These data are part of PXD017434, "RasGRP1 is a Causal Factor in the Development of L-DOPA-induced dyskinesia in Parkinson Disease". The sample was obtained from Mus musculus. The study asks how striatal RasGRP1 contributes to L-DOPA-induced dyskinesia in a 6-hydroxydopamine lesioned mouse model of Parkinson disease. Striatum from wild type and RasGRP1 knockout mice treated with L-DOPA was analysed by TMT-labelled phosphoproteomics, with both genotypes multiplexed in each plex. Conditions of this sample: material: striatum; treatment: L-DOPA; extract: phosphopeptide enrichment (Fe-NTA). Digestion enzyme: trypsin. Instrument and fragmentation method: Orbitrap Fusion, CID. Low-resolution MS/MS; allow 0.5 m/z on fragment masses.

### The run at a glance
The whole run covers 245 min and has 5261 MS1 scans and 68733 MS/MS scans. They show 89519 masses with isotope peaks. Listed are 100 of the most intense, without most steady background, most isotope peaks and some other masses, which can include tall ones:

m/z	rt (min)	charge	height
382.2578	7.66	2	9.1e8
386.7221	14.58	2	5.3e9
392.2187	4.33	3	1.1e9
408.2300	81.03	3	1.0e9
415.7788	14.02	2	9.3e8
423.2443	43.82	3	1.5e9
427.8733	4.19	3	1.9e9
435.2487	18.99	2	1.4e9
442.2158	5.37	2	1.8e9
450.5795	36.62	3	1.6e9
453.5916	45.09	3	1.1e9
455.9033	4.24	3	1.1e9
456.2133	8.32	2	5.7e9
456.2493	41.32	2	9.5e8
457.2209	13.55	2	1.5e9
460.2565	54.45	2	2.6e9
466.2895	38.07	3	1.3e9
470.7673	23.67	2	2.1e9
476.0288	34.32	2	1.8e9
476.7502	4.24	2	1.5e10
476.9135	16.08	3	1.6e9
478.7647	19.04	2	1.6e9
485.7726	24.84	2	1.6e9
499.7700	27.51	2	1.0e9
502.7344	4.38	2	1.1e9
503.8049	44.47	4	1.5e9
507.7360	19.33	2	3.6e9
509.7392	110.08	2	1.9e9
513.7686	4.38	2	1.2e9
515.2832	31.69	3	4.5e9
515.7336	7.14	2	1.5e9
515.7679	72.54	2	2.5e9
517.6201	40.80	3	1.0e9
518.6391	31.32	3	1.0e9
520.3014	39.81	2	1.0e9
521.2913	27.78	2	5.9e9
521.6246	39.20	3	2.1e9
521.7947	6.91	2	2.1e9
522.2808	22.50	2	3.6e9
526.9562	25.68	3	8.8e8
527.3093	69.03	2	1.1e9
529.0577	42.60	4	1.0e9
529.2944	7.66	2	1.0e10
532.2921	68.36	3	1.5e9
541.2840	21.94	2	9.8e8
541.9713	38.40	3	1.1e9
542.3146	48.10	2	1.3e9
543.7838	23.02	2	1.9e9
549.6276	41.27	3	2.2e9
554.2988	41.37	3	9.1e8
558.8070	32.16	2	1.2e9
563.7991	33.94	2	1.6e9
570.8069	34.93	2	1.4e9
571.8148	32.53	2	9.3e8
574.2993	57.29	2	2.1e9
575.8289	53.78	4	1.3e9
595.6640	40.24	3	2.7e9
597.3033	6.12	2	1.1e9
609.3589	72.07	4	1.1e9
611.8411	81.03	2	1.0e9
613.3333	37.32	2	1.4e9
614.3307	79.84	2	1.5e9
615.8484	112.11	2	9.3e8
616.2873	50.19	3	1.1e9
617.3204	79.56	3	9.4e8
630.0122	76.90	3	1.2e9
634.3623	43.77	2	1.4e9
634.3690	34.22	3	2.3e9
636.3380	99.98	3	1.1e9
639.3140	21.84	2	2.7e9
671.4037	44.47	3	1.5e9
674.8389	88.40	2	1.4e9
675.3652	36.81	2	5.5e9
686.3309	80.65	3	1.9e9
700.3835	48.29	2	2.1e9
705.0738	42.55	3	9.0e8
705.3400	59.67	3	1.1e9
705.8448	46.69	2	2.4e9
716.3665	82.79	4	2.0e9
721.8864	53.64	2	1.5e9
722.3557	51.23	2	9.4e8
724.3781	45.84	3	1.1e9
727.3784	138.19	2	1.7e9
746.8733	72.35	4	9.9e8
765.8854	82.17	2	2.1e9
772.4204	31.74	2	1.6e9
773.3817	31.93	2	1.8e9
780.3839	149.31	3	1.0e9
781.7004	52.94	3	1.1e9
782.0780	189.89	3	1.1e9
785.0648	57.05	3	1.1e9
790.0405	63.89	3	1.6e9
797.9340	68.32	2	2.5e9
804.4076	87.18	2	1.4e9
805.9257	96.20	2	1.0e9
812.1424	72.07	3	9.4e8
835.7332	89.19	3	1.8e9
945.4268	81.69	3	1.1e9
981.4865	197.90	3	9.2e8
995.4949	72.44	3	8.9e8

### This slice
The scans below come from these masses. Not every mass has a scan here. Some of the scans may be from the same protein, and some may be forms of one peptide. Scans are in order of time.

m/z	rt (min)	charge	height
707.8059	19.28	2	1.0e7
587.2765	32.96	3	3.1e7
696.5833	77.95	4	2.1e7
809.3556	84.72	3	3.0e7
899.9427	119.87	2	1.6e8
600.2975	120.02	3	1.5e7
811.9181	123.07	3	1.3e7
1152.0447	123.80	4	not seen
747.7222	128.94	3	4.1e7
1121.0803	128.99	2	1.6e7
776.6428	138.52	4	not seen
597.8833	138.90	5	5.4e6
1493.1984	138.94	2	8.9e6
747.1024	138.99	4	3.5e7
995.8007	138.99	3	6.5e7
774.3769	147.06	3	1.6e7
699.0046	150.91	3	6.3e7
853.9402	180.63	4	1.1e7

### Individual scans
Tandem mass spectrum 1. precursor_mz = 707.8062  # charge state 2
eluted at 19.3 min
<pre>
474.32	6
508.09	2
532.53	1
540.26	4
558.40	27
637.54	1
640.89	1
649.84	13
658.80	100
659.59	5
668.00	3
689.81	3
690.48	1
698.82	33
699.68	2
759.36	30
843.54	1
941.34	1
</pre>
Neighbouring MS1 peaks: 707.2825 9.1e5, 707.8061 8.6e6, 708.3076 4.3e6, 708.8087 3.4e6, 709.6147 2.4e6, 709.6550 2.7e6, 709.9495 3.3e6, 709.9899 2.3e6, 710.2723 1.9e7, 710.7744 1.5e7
Leading candidate: [TMT6plex]-EDSES[Phospho]PGTQR (fairly confident)
Fragment assignments: 474.32 (b2+) | 540.26 (y5-H2O+) | 558.40 (y5+) | 658.80 (p-H3PO4++) | 698.82 (p-H2O++) | 759.36 (b5-H3PO4+) | 843.54 (y8-H3PO4+)

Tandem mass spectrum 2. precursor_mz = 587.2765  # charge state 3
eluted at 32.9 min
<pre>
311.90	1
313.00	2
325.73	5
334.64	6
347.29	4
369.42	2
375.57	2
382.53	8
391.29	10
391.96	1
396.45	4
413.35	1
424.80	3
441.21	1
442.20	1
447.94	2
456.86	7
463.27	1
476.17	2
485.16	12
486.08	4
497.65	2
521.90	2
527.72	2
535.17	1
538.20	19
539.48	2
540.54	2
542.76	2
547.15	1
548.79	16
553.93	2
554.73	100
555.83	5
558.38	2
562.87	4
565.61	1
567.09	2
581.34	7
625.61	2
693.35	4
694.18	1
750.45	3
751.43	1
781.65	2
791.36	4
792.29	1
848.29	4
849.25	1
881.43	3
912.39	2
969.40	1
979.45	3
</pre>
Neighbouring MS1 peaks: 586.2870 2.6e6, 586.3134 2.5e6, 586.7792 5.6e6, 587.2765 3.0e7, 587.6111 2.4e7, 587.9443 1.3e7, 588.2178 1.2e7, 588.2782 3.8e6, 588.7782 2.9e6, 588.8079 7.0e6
Leading candidate: [TMT6plex]-AEHTLMGPGGS[Phospho]THR (fairly confident); [TMT6plex]-AEHTLMGPGGST[Phospho]HR (doubtful)
Same sequence; the site is what is uncertain.
Fragment assignments (best match): 334.64 (b4++) | 347.29 (y7-H3PO4++) | 391.29 (b5++) | 396.45 (y7++) | 424.80 (y8++) | 456.86 (b6++) | 485.16 (b7++) | 538.20 (y10-NH3++ or y10-H2O++) | 554.73 (p-H3PO4+++) | 625.61 (b11-H3PO4++) | 693.35 (y7-H3PO4+) | 750.45 (y8-H3PO4+) | 751.43 (y8-H3PO4+ M+1) | 791.36 (y7+) | 792.29 (y7+ M+1) | 848.29 (y8+) | 849.25 (y8+ M+1) | 881.43 (y9-H3PO4+) | 979.45 (y9+)

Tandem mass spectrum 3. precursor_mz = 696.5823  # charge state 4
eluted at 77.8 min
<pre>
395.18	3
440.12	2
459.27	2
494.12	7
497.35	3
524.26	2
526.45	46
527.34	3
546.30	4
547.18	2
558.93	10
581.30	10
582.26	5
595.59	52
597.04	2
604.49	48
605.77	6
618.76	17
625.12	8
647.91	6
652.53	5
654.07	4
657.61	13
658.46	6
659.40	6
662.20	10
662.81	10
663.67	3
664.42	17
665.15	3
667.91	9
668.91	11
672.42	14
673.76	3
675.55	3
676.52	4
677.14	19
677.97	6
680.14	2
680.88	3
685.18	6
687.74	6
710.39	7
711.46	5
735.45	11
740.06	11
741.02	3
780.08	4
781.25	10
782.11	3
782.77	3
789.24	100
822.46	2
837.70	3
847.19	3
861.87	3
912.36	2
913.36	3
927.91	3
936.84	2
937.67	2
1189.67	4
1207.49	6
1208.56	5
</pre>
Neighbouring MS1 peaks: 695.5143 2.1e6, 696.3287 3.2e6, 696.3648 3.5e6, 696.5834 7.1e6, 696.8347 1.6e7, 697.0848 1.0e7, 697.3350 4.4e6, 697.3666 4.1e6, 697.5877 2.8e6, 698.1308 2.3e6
Leading candidate: [TMT6plex]-K[TMT6plex]SIS[Phospho]HPESGDPPTMAEGEGYR (leaning); [TMT6plex]-K[TMT6plex]S[Phospho]ISHPESGDPPTMAEGEGYR (doubtful)
Same sequence; the site is what is uncertain.
Fragment assignments (best match): 395.18 (y3+) | 497.35 (b5-H3PO4++) | 524.26 (y4+) | 526.45 (b10+++) | 558.93 (b11+++) | 581.30 (y5+) | 604.49 (y11++) | 654.07 (b8-H3PO4++) | 662.20 (y12++) | 672.42 (p-H3PO4++++) | 710.39 (y6+) | 735.45 (b16+++) | 740.06 (b10-H3PO4++) | 781.25 (y7+) | 782.11 (y7+ M+1) | 789.24 (b10++) | 912.36 (y8+) | 1207.49 (y11+) | 1208.56 (y11+ M+1)

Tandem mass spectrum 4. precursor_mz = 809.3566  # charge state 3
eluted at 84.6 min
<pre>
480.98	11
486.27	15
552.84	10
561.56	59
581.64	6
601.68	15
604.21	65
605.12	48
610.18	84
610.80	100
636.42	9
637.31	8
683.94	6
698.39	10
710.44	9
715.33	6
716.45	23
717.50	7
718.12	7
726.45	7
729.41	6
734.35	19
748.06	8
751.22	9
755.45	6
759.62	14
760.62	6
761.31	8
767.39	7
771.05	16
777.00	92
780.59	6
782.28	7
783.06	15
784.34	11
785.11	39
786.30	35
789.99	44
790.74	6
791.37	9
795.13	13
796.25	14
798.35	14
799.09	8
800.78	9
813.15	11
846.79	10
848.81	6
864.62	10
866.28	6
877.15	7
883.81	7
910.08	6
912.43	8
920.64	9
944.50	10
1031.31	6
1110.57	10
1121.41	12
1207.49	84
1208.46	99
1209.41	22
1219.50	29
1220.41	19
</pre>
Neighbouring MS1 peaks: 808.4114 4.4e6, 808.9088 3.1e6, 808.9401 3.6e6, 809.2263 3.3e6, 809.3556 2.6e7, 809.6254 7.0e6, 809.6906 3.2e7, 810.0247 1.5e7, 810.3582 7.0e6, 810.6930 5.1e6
Leading candidate: [TMT6plex]-SIS[Phospho]HPESGDPPTMAEGEGYR (tentative); [TMT6plex]-S[Phospho]ISHPESGDPPTMAEGEGYR (doubtful); [TMT6plex]-SISHPES[Phospho]GDPPTMAEGEGYR (doubtful)
Same sequence; the site is what is uncertain.
Fragment assignments (best match): 480.98 (b6++) | 552.84 (b8++) | 561.56 (b9-H3PO4++) | 604.21 (y11++) | 610.18 (b9++ or b10-H3PO4++) | 636.42 (b4-H3PO4+) | 710.44 (y6+) | 734.35 (b4+) | 777.00 (p-H3PO4+++) | 798.35 (y15++) | 846.79 (y16++) | 912.43 (y8+) | 1110.57 (y10+) | 1121.41 (b9-H3PO4+) | 1207.49 (y11+) | 1219.50 (b9+) | 1220.41 (b9+ M+1)

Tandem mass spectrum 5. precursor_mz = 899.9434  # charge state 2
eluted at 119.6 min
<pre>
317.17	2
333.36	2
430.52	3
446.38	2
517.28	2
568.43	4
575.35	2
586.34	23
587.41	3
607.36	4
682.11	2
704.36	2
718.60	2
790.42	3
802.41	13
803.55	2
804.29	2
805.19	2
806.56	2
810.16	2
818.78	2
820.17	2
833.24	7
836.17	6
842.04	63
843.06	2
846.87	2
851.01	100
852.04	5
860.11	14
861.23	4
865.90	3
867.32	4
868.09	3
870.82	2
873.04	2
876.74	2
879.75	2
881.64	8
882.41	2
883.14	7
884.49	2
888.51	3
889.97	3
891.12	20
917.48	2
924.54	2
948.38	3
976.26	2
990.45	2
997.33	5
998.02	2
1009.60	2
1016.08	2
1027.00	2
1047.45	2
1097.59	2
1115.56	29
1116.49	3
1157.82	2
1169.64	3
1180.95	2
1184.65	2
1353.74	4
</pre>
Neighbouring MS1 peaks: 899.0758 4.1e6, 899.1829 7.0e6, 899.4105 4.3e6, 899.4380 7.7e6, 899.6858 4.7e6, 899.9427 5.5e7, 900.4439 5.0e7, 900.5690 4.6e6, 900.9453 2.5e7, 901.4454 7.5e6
Leading candidate: [TMT6plex]-SLSS[Phospho]PTDNLELSAR (confident)
Fragment assignments: 575.35 (y5+) | 586.34 (b4-H3PO4+) | 587.41 (b4-H3PO4+ M+1) | 802.41 (y7+) | 803.55 (y7+ M+1) | 851.01 (p-H3PO4++) | 891.12 (p-H2O++) | 917.48 (y8+) | 997.33 (b7+) | 1097.59 (y10-H2O+) | 1115.56 (y10+) | 1116.49 (y10+ M+1) | 1184.65 (y11-H3PO4+) | 1353.74 (b10+)

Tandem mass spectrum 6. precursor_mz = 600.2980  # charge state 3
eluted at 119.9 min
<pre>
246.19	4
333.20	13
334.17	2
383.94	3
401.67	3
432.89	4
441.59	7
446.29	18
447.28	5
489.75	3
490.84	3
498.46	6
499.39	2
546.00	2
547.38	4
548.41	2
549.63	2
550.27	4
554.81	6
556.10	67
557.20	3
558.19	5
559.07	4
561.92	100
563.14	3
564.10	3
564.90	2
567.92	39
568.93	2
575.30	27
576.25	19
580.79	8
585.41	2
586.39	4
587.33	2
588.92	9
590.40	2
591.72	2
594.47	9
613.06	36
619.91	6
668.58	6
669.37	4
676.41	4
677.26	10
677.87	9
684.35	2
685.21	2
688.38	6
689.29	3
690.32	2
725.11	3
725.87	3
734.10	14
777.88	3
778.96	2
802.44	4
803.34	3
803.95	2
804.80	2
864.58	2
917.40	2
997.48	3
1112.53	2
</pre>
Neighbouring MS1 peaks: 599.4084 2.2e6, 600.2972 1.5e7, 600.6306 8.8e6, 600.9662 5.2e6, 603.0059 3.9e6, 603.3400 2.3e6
The same neutral mass as scan 5, in a different charge state and at about the same time. Shared peaks include scan 5's b7+, y5+ and y7+.
Leading candidate: [TMT6plex]-SLSS[Phospho]PTDNLELSAR (leaning); [TMT6plex]-SLS[Phospho]SPTDNLELSAR (doubtful); [TMT6plex]-S[Phospho]LSSPTDNLELSAR (doubtful)
Same sequence; the site is what is uncertain.
Fragment assignments (best match): 246.19 (y2+) | 333.20 (y3+) | 401.67 (y7++) | 446.29 (y4+) | 447.28 (y4+ M+1) | 556.10 (b8++) | 567.92 (p-H3PO4+++) | 575.30 (y5+) | 586.39 (b4-H3PO4+) | 587.33 (b4-H3PO4+ M+1) | 594.47 (p-H2O+++) | 613.06 (b9++) | 677.26 (b10++) | 684.35 (b4+) | 688.38 (y6+) | 689.29 (y6+ M+1) | 734.10 (b11++) | 802.44 (y7+) | 997.48 (b7+)

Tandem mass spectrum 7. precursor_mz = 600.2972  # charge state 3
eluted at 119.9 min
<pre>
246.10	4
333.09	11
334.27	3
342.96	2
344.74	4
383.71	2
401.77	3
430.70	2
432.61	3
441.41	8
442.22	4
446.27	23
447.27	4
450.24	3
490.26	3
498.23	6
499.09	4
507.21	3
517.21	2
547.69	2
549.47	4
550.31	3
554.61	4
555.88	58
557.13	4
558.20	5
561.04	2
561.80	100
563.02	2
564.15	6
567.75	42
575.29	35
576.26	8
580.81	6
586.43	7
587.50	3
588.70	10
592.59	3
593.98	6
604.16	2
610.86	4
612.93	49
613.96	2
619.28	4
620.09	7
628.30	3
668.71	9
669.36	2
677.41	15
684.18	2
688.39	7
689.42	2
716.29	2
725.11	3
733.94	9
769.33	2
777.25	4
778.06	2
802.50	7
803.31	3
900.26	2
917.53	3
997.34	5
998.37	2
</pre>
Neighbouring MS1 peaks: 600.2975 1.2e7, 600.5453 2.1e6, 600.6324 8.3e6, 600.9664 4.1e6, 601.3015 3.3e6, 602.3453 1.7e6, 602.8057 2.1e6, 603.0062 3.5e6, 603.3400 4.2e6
Same neutral mass as scan 5, in a different charge state and at about the same time. Recurring here: that scan's b7+, y5+, y7+ and y8+.
Leading candidate: [TMT6plex]-SLSS[Phospho]PTDNLELSAR (fairly confident); [TMT6plex]-SLSSPT[Phospho]DNLELSAR (doubtful)
Same sequence; the site is what is uncertain.
Fragment assignments (best match): 246.10 (y2+) | 333.09 (y3+) | 401.77 (y7++) | 446.27 (y4+) | 447.27 (y4+ M+1) | 507.21 (b8-H3PO4++) | 567.75 (p-H3PO4+++) | 575.29 (y5+) | 576.26 (y5+ M+1) | 612.93 (b9++) | 628.30 (b10-H3PO4++) | 668.71 (b10-H2O++ or b10-NH3++) | 677.41 (b10++) | 688.39 (y6+) | 689.42 (y6+ M+1) | 733.94 (b11++) | 802.50 (y7+) | 803.31 (y7+ M+1) | 917.53 (y8+) | 997.34 (b7+) | 998.37 (b7+ M+1)

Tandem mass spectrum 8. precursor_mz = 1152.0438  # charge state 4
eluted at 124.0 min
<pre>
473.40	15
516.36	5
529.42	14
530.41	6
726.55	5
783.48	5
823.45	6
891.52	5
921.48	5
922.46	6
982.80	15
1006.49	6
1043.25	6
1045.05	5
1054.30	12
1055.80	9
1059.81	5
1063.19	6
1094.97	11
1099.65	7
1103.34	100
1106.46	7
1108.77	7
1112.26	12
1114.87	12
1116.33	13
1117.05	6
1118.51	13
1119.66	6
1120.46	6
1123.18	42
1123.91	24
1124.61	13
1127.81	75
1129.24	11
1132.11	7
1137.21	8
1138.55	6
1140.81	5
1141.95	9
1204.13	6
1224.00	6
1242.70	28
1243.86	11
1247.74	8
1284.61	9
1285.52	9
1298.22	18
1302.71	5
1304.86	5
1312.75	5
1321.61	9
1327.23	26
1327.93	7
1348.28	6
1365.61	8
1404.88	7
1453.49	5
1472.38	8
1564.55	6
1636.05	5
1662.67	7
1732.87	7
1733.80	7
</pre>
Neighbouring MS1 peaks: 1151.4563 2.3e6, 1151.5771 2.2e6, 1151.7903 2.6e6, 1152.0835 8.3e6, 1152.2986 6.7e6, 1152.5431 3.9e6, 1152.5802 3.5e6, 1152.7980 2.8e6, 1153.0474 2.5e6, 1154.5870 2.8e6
Leading candidate: [TMT6plex]-SISHPESGDPPTMAEGEGYRNPTEVQM[Oxidation]SQLVLPC[Carbamidomethyl]HTNHR selected as M+1 (tentative); [TMT6plex]-SISHPESGDPPTM[Oxidation]AEGEGYRNPTEVQMSQLVLPC[Carbamidomethyl]HTNHR selected as M+1 (doubtful)
Same sequence; the site is what is uncertain.
Fragment assignments (best match): 783.48 (b13++) | 921.48 (y7+) | 1006.49 (b8-H2O+) | 1123.91 (y29+++) | 1285.52 (y34+++) | 1327.23 (y22++)

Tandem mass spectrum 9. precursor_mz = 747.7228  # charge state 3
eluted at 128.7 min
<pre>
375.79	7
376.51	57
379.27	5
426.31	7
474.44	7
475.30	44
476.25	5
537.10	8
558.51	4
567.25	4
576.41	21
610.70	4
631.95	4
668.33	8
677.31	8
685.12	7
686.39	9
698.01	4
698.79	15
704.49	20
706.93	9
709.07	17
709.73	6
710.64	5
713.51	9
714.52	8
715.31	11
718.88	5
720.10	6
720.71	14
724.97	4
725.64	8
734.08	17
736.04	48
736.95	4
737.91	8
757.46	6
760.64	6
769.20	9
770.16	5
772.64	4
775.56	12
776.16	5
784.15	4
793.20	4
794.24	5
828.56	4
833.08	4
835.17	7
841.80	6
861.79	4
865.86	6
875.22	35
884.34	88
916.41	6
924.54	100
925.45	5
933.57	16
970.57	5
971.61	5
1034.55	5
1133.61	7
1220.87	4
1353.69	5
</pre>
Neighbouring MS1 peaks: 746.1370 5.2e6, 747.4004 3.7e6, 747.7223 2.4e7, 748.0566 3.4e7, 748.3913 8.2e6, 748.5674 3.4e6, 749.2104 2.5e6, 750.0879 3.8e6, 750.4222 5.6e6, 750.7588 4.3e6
Leading candidate: [TMT6plex]-GQGTAS[Phospho]PGSVSDLAQTVK[TMT6plex] (tentative); [TMT6plex]-GQGT[Phospho]ASPGSVSDLAQTVK[TMT6plex] (doubtful); [TMT6plex]-GQGTASPGS[Phospho]VSDLAQTVK[TMT6plex] (doubtful); [TMT6plex]-GQGTASPGSVS[Phospho]DLAQTVK[TMT6plex] (doubtful)
Same sequence; the site is what is uncertain.
Fragment assignments (best match): 376.51 (y1+) | 475.30 (y2+) | 476.25 (y2+ M+1) | 558.51 (y3-H2O+) | 576.41 (y3+) | 668.33 (b12-H2O++) | 677.31 (b12++) | 685.12 (b13-H3PO4++) | 686.39 (y4-H2O+) | 704.49 (y4+) | 706.93 (y12-H2O++) | 713.51 (b6-H3PO4+) | 715.31 (p-H3PO4+++) | 720.71 (b14-H3PO4++) | 734.08 (b13++) | 769.20 (b14++) | 775.56 (y5+) | 875.22 (b16-H2O++) | 884.34 (b16++ or b17-H3PO4++) | 924.54 (b17-H2O++) | 933.57 (b17++) | 1353.69 (b12+)

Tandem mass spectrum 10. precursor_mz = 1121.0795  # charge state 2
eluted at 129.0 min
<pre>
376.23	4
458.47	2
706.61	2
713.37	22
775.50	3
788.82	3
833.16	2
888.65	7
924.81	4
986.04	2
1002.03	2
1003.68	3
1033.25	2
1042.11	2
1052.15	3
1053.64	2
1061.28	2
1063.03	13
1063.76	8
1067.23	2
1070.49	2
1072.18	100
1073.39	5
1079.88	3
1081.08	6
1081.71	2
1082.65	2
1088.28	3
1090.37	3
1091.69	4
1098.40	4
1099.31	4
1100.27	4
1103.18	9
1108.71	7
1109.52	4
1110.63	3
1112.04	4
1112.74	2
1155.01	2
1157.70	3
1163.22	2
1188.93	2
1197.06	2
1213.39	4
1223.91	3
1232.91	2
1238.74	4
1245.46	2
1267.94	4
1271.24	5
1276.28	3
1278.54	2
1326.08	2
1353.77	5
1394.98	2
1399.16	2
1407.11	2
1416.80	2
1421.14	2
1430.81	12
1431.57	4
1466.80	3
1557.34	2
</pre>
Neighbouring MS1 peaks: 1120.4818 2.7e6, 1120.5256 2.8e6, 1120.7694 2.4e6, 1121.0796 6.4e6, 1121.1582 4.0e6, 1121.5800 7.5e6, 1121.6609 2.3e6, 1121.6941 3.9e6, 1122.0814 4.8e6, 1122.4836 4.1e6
Leading candidate: [TMT6plex]-GQGTAS[Phospho]PGSVSDLAQTVK[TMT6plex] (leaning); [TMT6plex]-GQGT[Phospho]ASPGSVSDLAQTVK[TMT6plex] (doubtful)
Same sequence; the site is what is uncertain.
Fragment assignments (best match): 376.23 (y1+) | 458.47 (y2-NH3+) | 713.37 (b6-H3PO4+) | 775.50 (y5+) | 888.65 (y6+) | 1003.68 (y7+) | 1053.64 (b10-H3PO4+) | 1072.18 (p-H3PO4++) | 1238.74 (b11+) | 1353.77 (b12+) | 1430.81 (y12+) | 1466.80 (b13+)

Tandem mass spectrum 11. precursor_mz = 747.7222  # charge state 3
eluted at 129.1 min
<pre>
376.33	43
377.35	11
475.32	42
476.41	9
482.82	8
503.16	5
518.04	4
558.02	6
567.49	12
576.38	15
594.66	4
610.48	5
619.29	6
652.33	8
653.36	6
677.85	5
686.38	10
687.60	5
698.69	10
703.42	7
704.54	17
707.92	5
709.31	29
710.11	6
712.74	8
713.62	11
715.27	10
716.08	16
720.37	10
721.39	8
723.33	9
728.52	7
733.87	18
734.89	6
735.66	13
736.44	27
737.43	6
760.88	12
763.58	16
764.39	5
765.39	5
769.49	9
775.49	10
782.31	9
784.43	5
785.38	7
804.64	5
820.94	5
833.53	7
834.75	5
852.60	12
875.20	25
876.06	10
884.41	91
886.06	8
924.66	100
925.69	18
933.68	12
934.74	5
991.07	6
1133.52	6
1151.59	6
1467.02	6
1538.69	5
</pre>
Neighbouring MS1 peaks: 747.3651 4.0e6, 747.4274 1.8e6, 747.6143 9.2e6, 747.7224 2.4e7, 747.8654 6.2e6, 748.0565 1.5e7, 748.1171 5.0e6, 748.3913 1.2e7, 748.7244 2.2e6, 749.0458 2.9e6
Leading candidate: [TMT6plex]-GQGTAS[Phospho]PGSVSDLAQTVK[TMT6plex] (tentative); [TMT6plex]-GQGT[Phospho]ASPGSVSDLAQTVK[TMT6plex] (doubtful)
Same sequence; the site is what is uncertain.
Fragment assignments (best match): 376.33 (y1+) | 377.35 (y1+ M+1) | 475.32 (y2+) | 476.41 (y2+ M+1) | 567.49 (b10-H2O++) | 576.38 (y3+) | 686.38 (y4-H2O+) | 704.54 (y4+) | 715.27 (p-H3PO4+++) | 716.08 (y12++) | 720.37 (b14-H3PO4++) | 733.87 (b13++) | 769.49 (b14++) | 775.49 (y5+) | 784.43 (b15-H3PO4++) | 833.53 (b15++) | 875.20 (b16-H2O++) | 924.66 (b17-H2O++) | 933.68 (b17++) | 1133.52 (b10-H2O+) | 1151.59 (b10+)

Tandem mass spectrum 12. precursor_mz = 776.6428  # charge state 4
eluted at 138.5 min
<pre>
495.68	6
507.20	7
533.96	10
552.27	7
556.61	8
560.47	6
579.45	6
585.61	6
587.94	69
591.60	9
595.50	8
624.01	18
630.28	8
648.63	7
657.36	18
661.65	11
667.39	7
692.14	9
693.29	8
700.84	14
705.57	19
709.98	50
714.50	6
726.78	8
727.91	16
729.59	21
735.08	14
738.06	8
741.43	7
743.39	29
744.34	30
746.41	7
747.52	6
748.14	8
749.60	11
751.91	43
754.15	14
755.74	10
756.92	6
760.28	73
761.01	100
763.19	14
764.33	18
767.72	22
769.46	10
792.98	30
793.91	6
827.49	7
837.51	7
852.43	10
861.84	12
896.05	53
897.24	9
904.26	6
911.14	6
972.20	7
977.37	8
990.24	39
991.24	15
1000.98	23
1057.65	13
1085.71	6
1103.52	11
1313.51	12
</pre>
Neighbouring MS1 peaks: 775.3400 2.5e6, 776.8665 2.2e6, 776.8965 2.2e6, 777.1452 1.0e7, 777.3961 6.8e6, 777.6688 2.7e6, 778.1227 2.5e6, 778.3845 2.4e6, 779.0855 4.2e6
Leading candidate: [TMT6plex]-K[TMT6plex]GVSASSVPFTPSSPLLSC[Carbamidomethyl]SQEGS[Phospho]R (tentative); [TMT6plex]-K[TMT6plex]GVSASSVPFTPSSPLLSC[Carbamidomethyl]S[Phospho]QEGSR (doubtful); [TMT6plex]-K[TMT6plex]GVSASSVPFTPSSPLLS[Phospho]C[Carbamidomethyl]SQEGSR (doubtful)
Same sequence; the site is what is uncertain.
Fragment assignments (best match): 495.68 (y8++) | 552.27 (y9++) | 587.94 (b8++) | 657.36 (y11++) | 700.84 (y12++) | 709.98 (b10++) | 743.39 (b3+ or y6+) | 744.34 (y13++) | 751.91 (p-H3PO4++++) | 760.28 (b11++) | 792.98 (y14++) | 852.43 (b13++) | 896.05 (b14++) | 972.20 (y8-H2O+) | 990.24 (y8+) | 991.24 (y8+ M+1) | 1000.98 (b16++) | 1057.65 (b17++ or b7-H2O+) | 1103.52 (y9+) | 1313.51 (y11+)

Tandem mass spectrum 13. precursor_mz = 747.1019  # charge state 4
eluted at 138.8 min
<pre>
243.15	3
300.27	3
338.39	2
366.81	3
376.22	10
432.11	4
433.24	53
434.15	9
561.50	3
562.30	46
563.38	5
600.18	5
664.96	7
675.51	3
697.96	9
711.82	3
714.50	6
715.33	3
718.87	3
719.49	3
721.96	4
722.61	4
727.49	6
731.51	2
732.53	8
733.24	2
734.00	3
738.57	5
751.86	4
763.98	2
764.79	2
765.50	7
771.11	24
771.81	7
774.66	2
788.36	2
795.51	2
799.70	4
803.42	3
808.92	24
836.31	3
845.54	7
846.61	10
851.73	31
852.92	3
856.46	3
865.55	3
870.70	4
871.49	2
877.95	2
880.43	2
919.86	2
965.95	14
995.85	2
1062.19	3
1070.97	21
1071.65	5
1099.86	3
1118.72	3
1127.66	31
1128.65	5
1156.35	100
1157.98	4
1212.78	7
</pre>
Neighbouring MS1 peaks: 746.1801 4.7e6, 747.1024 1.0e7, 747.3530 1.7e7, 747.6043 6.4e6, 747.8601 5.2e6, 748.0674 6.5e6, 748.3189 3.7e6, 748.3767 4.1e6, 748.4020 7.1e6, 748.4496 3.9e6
Leading candidate: [TMT6plex]-HGSGADSDY[Phospho]ENTQSGDPLLGLEGK[TMT6plex] (fairly confident)
Fragment assignments: 376.22 (y1+) | 433.24 (y2+) | 434.15 (y2+ M+1) | 562.30 (y3+) | 563.38 (y3+ M+1) | 600.18 (b9++) | 675.51 (y4+) | 714.50 (y5-H2O+) | 715.33 (y5-H2O+ M+1) | 732.53 (y5+) | 836.31 (b13++) | 845.54 (y6+) | 965.95 (b16++) | 1070.97 (b18++) | 1127.66 (b19++) | 1156.35 (b20++)

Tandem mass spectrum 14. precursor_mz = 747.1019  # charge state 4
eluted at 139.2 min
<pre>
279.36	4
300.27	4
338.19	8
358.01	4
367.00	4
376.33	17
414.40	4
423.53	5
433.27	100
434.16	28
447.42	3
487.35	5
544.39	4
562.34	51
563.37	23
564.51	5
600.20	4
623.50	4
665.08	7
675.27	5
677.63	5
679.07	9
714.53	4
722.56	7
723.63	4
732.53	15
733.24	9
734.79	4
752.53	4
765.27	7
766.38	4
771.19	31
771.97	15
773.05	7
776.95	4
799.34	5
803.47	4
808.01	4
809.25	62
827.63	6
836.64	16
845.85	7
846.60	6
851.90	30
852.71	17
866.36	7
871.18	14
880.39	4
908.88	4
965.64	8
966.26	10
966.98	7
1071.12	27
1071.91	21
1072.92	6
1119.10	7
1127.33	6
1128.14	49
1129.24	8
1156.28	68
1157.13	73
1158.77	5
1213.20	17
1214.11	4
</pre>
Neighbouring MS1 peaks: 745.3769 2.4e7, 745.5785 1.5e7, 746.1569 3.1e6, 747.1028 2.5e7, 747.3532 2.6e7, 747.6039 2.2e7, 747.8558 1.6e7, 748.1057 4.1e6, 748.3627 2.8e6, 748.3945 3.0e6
Same precursor as scan 13 and at about the same time. The peaks in common include that scan's b13++, b16++, b18++, b20++, y1+, y2+, y3+ and y5+.
Leading candidate: [TMT6plex]-HGSGADSDY[Phospho]ENTQSGDPLLGLEGK[TMT6plex] (tentative); [TMT6plex]-HGSGADS[Phospho]DYENTQSGDPLLGLEGK[TMT6plex] (doubtful); [TMT6plex]-HGSGADSDYENT[Phospho]QSGDPLLGLEGK[TMT6plex] (doubtful); [TMT6plex]-HGS[Phospho]GADSDYENTQSGDPLLGLEGK[TMT6plex] (doubtful)
Same sequence; the site is what is uncertain.
Fragment assignments (best match): 376.33 (y1+) | 433.27 (y2+) | 434.16 (y2+ M+1) | 544.39 (y3-H2O+) | 562.34 (y3+) | 563.37 (y3+ M+1) | 714.53 (y5-H2O+) | 732.53 (y5+) | 836.64 (b13++) | 966.26 (b16++) | 1071.12 (b18++) | 1156.28 (b20++)

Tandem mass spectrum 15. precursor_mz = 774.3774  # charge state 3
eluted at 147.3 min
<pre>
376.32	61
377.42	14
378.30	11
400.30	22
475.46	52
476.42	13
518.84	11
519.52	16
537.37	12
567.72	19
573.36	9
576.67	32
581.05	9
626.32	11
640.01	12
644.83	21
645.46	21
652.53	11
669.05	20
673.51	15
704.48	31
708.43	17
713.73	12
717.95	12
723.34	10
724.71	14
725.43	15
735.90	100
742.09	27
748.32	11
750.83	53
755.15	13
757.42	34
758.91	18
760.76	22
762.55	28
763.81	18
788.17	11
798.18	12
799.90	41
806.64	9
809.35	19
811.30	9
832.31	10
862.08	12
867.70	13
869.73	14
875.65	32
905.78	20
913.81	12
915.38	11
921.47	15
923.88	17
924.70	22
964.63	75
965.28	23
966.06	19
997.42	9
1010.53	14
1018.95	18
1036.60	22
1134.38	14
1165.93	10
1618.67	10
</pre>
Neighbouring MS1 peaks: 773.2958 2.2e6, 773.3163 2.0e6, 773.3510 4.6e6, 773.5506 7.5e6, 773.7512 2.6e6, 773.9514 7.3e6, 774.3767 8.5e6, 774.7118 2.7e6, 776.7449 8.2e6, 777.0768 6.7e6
Leading candidate: [TMT6plex]-GQGTAS[Phospho]PGS[Phospho]VSDLAQTVK[TMT6plex] (tentative); [TMT6plex]-GQGTAS[Phospho]PGSVS[Phospho]DLAQTVK[TMT6plex] (tentative)
Same sequence; the site is what is uncertain.
Fragment assignments (best match): 376.32 (y1+) | 377.42 (y1+ M+1) | 475.46 (y2+) | 476.42 (y2+ M+1) | 567.72 (b10-H3PO4++) | 573.36 (b4+) | 576.67 (y3+) | 626.32 (b5-H2O+) | 704.48 (y4+) | 708.43 (b12-H2O++) | 742.09 (p-H3PO4+++) | 760.76 (b14-H3PO4++) | 809.35 (b14++) | 811.30 (b6+) | 923.88 (b16++) | 964.63 (b17-H2O++)

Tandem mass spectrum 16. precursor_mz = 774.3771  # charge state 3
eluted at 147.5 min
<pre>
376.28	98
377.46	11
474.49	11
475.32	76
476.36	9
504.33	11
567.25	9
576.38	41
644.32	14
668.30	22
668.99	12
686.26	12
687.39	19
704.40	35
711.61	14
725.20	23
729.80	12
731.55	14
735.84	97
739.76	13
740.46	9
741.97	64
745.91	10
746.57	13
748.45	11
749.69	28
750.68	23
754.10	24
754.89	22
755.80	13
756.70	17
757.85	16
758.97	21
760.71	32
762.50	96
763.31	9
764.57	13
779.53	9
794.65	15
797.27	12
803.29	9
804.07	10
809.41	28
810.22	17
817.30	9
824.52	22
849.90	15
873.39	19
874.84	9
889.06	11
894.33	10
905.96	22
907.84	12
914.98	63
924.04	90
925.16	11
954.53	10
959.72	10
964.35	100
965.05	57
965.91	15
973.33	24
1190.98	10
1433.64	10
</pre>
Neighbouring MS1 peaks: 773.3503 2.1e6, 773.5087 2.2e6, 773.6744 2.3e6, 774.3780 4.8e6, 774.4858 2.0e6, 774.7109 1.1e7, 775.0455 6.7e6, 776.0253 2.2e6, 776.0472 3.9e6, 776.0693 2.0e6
Leading candidate: [TMT6plex]-GQGTAS[Phospho]PGS[Phospho]VSDLAQTVK[TMT6plex] (tentative); [TMT6plex]-GQGTAS[Phospho]PGSVS[Phospho]DLAQTVK[TMT6plex] (doubtful); [TMT6plex]-GQGTASPGS[Phospho]VS[Phospho]DLAQTVK[TMT6plex] (doubtful)
Same sequence; the site is what is uncertain.
Fragment assignments (best match): 376.28 (y1+) | 377.46 (y1+ M+1) | 475.32 (y2+) | 476.36 (y2+ M+1) | 576.38 (y3+) | 644.32 (b5+) | 668.30 (b12-H3PO4++) | 687.39 (y4-NH3+) | 704.40 (y4+) | 741.97 (p-H3PO4+++) | 760.71 (b14-H3PO4++) | 809.41 (b14++) | 824.52 (b15-H3PO4++) | 873.39 (b15++) | 874.84 (y14++ or b16-H3PO4++) | 914.98 (b16-H2O++) | 924.04 (b16++) | 964.35 (b17-H2O++) | 973.33 (b17++) | 1433.64 (b12+)

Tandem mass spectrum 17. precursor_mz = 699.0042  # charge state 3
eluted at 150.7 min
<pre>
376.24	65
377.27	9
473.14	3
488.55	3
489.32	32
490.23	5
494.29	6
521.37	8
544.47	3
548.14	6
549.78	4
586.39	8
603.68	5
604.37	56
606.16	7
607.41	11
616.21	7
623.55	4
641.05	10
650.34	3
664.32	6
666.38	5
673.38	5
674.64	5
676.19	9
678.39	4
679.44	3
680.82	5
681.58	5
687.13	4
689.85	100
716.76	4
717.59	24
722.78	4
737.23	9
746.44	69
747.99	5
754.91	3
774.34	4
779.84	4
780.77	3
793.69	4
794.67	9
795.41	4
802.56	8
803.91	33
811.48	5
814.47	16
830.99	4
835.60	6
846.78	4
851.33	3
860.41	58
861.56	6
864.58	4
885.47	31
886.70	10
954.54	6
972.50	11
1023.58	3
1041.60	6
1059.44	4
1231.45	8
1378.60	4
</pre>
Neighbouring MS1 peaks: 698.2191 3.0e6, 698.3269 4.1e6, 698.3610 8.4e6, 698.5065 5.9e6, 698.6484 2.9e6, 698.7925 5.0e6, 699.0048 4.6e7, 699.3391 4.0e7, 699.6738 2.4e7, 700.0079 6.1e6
Leading candidate: [TMT6plex]-SNS[Phospho]SEASSGDFLDLK[TMT6plex] (tentative); [TMT6plex]-SNSS[Phospho]EASSGDFLDLK[TMT6plex] (doubtful); [TMT6plex]-S[Phospho]NSSEASSGDFLDLK[TMT6plex] (doubtful)
Same sequence; the site is what is uncertain.
Fragment assignments (best match): 376.24 (y1+) | 377.27 (y1+ M+1) | 489.32 (y2+) | 490.23 (y2+ M+1) | 521.37 (b8-H2O++) | 586.39 (y3-H2O+) | 604.37 (y3+) | 606.16 (y9++) | 607.41 (b10-H2O++) | 641.05 (b11-H3PO4++) | 689.85 (b11++) | 717.59 (y4+) | 737.23 (b12-H2O++) | 746.44 (b12++) | 754.91 (b13-H3PO4++) | 794.67 (b13-H2O++) | 803.91 (b13++) | 811.48 (b14-H3PO4++) | 814.47 (b5+) | 860.41 (b14++) | 864.58 (y5+) | 885.47 (b6+) | 972.50 (b7+) | 1059.44 (b8+) | 1231.45 (b10+) | 1378.60 (b11+)

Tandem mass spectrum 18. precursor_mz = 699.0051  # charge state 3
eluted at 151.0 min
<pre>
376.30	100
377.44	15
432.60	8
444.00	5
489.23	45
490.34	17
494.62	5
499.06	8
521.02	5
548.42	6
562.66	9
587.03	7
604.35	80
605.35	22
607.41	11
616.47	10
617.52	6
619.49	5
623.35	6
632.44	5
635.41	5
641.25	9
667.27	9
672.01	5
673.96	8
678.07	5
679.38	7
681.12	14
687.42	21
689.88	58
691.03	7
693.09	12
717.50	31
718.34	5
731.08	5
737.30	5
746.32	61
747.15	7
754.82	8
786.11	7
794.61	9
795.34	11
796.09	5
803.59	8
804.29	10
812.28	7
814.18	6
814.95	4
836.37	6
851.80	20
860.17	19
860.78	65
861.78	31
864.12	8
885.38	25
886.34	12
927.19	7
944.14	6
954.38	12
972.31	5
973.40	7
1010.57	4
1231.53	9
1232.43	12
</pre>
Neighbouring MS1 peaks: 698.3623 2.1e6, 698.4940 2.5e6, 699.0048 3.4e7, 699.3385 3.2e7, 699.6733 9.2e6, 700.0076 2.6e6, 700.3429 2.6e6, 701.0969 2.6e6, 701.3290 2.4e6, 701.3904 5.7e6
Leading candidate: [TMT6plex]-SNS[Phospho]SEASSGDFLDLK[TMT6plex] (tentative); [TMT6plex]-SNSS[Phospho]EASSGDFLDLK[TMT6plex] (doubtful); [TMT6plex]-S[Phospho]NSSEASSGDFLDLK[TMT6plex] (doubtful)
Same sequence; the site is what is uncertain.
Fragment assignments (best match): 376.30 (y1+) | 377.44 (y1+ M+1) | 489.23 (y2+) | 490.34 (y2+ M+1) | 562.66 (y8++) | 604.35 (y3+) | 605.35 (y3+ M+1) | 607.41 (b10-H2O++) | 616.47 (b10++) | 641.25 (y10++ or b11-H3PO4++) | 667.27 (b4-H2O+) | 689.88 (b11++) | 693.09 (p-H2O+++) | 717.50 (y4+) | 718.34 (y4+ M+1) | 737.30 (b12-H2O++) | 746.32 (b12++) | 754.82 (b13-H3PO4++) | 804.29 (b13++) | 860.78 (b14++) | 885.38 (b6+) | 886.34 (b6+ M+1) | 954.38 (b7-H2O+) | 972.31 (b7+) | 1231.53 (b10+)

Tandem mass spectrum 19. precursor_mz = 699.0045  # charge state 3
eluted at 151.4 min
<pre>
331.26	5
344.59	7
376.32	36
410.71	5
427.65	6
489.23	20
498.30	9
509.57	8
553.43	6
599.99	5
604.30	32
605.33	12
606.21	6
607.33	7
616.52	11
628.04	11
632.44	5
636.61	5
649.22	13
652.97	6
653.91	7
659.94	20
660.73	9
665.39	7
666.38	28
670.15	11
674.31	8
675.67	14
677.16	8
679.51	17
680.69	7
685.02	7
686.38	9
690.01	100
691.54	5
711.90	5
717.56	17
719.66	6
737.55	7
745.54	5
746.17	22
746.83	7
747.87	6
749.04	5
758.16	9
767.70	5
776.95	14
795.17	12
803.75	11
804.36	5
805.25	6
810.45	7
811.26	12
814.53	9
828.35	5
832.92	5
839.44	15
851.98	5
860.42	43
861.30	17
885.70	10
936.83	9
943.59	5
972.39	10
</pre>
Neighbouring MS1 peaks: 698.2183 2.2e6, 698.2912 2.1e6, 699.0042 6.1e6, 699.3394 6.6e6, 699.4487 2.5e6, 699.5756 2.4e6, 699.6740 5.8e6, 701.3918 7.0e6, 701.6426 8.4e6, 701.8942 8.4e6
Leading candidate: [TMT6plex]-SNSSEAS[Phospho]SGDFLDLK[TMT6plex] (doubtful); [TMT6plex]-SNSS[Phospho]EASSGDFLDLK[TMT6plex] (doubtful); [TMT6plex]-SNS[Phospho]SEASSGDFLDLK[TMT6plex] (doubtful); [TMT6plex]-SNSSEASS[Phospho]GDFLDLK[TMT6plex] (doubtful)
Same sequence; the site is what is uncertain.
Fragment assignments (best match): 376.32 (y1+) | 489.23 (y2+) | 604.30 (y3+) | 616.52 (b10++) | 632.44 (y10-H3PO4++) | 666.38 (p-H3PO4+++) | 690.01 (b11++) | 717.56 (y4+) | 746.17 (y11++ or b12++) | 803.75 (b13++) | 805.25 (b6+) | 832.92 (y13++) | 860.42 (b14++) | 972.39 (b7+)

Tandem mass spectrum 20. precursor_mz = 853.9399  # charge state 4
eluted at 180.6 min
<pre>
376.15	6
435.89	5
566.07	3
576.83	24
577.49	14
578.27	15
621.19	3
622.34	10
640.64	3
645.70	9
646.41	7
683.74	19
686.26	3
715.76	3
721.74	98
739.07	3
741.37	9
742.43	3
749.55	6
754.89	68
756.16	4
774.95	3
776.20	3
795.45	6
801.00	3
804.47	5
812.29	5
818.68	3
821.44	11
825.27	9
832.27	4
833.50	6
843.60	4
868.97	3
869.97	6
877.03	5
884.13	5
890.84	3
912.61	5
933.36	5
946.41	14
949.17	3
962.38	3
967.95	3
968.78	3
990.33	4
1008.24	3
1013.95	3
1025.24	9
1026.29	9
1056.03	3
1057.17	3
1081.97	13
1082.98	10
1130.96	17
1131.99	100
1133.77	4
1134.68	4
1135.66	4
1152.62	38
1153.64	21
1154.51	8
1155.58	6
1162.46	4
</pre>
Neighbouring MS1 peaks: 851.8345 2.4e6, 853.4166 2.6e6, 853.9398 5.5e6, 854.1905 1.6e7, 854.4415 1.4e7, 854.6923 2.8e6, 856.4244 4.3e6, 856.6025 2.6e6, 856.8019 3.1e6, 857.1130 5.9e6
Leading candidate: [TMT6plex]-VQVDGSIGRS[Phospho]PTDEIANLVPSVQYSDK[TMT6plex] (tentative); [TMT6plex]-VQVDGS[Phospho]IGRSPTDEIANLVPSVQYSDK[TMT6plex] (doubtful); [TMT6plex]-VQVDGSIGRSPT[Phospho]DEIANLVPSVQYSDK[TMT6plex] (doubtful)
Same sequence; the site is what is uncertain.
Fragment assignments (best match): 376.15 (y1+) | 576.83 (y8++) | 578.27 (y3+) | 741.37 (y4+) | 742.43 (y4+ M+1) | 967.95 (b16++) | 1025.24 (b17++) | 1081.97 (b19-H3PO4++ or b18++) | 1130.96 (b19++ or b20-H3PO4++) | 1152.62 (y8+) | 1153.64 (y8+ M+1)

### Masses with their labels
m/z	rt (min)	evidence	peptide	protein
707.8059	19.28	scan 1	[TMT6plex]-EDSES[Phospho]PGTQR	Jpt1
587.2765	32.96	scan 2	[TMT6plex]-AEHTLMGPGGS[Phospho]THR (site uncertain)	Git1
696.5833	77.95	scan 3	[TMT6plex]-K[TMT6plex]SIS[Phospho]HPESGDPPTMAEGEGYR (site uncertain)	Acot11
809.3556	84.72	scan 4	[TMT6plex]-SIS[Phospho]HPESGDPPTMAEGEGYR (site uncertain)	Acot11
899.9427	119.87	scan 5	[TMT6plex]-SLSS[Phospho]PTDNLELSAR	Git1
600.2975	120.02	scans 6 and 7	[TMT6plex]-SLSS[Phospho]PTDNLELSAR (site uncertain)	Git1
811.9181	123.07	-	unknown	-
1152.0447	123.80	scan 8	[TMT6plex]-SISHPESGDPPTMAEGEGYRNPTEVQM[Oxidation]SQLVLPC[Carbamidomethyl]HTNHR selected as M+1 (uncertain)	Acot11, if the peptide is right
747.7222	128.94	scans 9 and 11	[TMT6plex]-GQGTAS[Phospho]PGSVSDLAQTVK[TMT6plex] (site uncertain)	Adcy9
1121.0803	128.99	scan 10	[TMT6plex]-GQGTAS[Phospho]PGSVSDLAQTVK[TMT6plex] (site uncertain)	Adcy9
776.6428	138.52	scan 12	[TMT6plex]-K[TMT6plex]GVSASSVPFTPSSPLLSC[Carbamidomethyl]SQEGS[Phospho]R (site uncertain)	Git1
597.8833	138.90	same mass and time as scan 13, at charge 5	[TMT6plex]-HGSGADSDY[Phospho]ENTQSGDPLLGLEGK[TMT6plex]	Git1
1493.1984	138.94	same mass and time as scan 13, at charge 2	[TMT6plex]-HGSGADSDY[Phospho]ENTQSGDPLLGLEGK[TMT6plex]	Git1
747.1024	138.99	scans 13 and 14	[TMT6plex]-HGSGADSDY[Phospho]ENTQSGDPLLGLEGK[TMT6plex]	Git1
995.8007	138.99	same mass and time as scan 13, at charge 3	[TMT6plex]-HGSGADSDY[Phospho]ENTQSGDPLLGLEGK[TMT6plex]	Git1
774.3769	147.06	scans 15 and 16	[TMT6plex]-GQGTAS[Phospho]PGS[Phospho]VSDLAQTVK[TMT6plex] (site uncertain)	Adcy9
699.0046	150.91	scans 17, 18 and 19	[TMT6plex]-SNS[Phospho]SEASSGDFLDLK[TMT6plex] (site uncertain)	Jpt1
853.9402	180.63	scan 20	[TMT6plex]-VQVDGSIGRS[Phospho]PTDEIANLVPSVQYSDK[TMT6plex] (site uncertain)	Adcy9

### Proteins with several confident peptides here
- Scans 1, 17, 18 and 19: 2 peptides of Jupiter microtubule associated homolog 1 (Jpt1, P97825). These scans cover residues 75-99 of its 154 residues.
- Scans 2, 5, 6, 7, 12, 13 and 14: 4 peptides of ARF GTPase-activating protein GIT1 (Git1, Q68FF6). These scans cover residues 368-381, 497-510, 567-591 and 599-622 of its 770 residues.
- Scans 3 and 4: 2 peptides of Acyl-coenzyme A thioesterase 11 (Acot11, Q8VHQ9). These scans cover residues 24-44 of its 594 residues. Scan 8 may belong here too.
- Scans 9, 10, 11, 15, 16 and 20: 2 peptides of Adenylate cyclase type 9 (Adcy9, P51830). These scans cover residues 605-622 and 1264-1290 of its 1353 residues.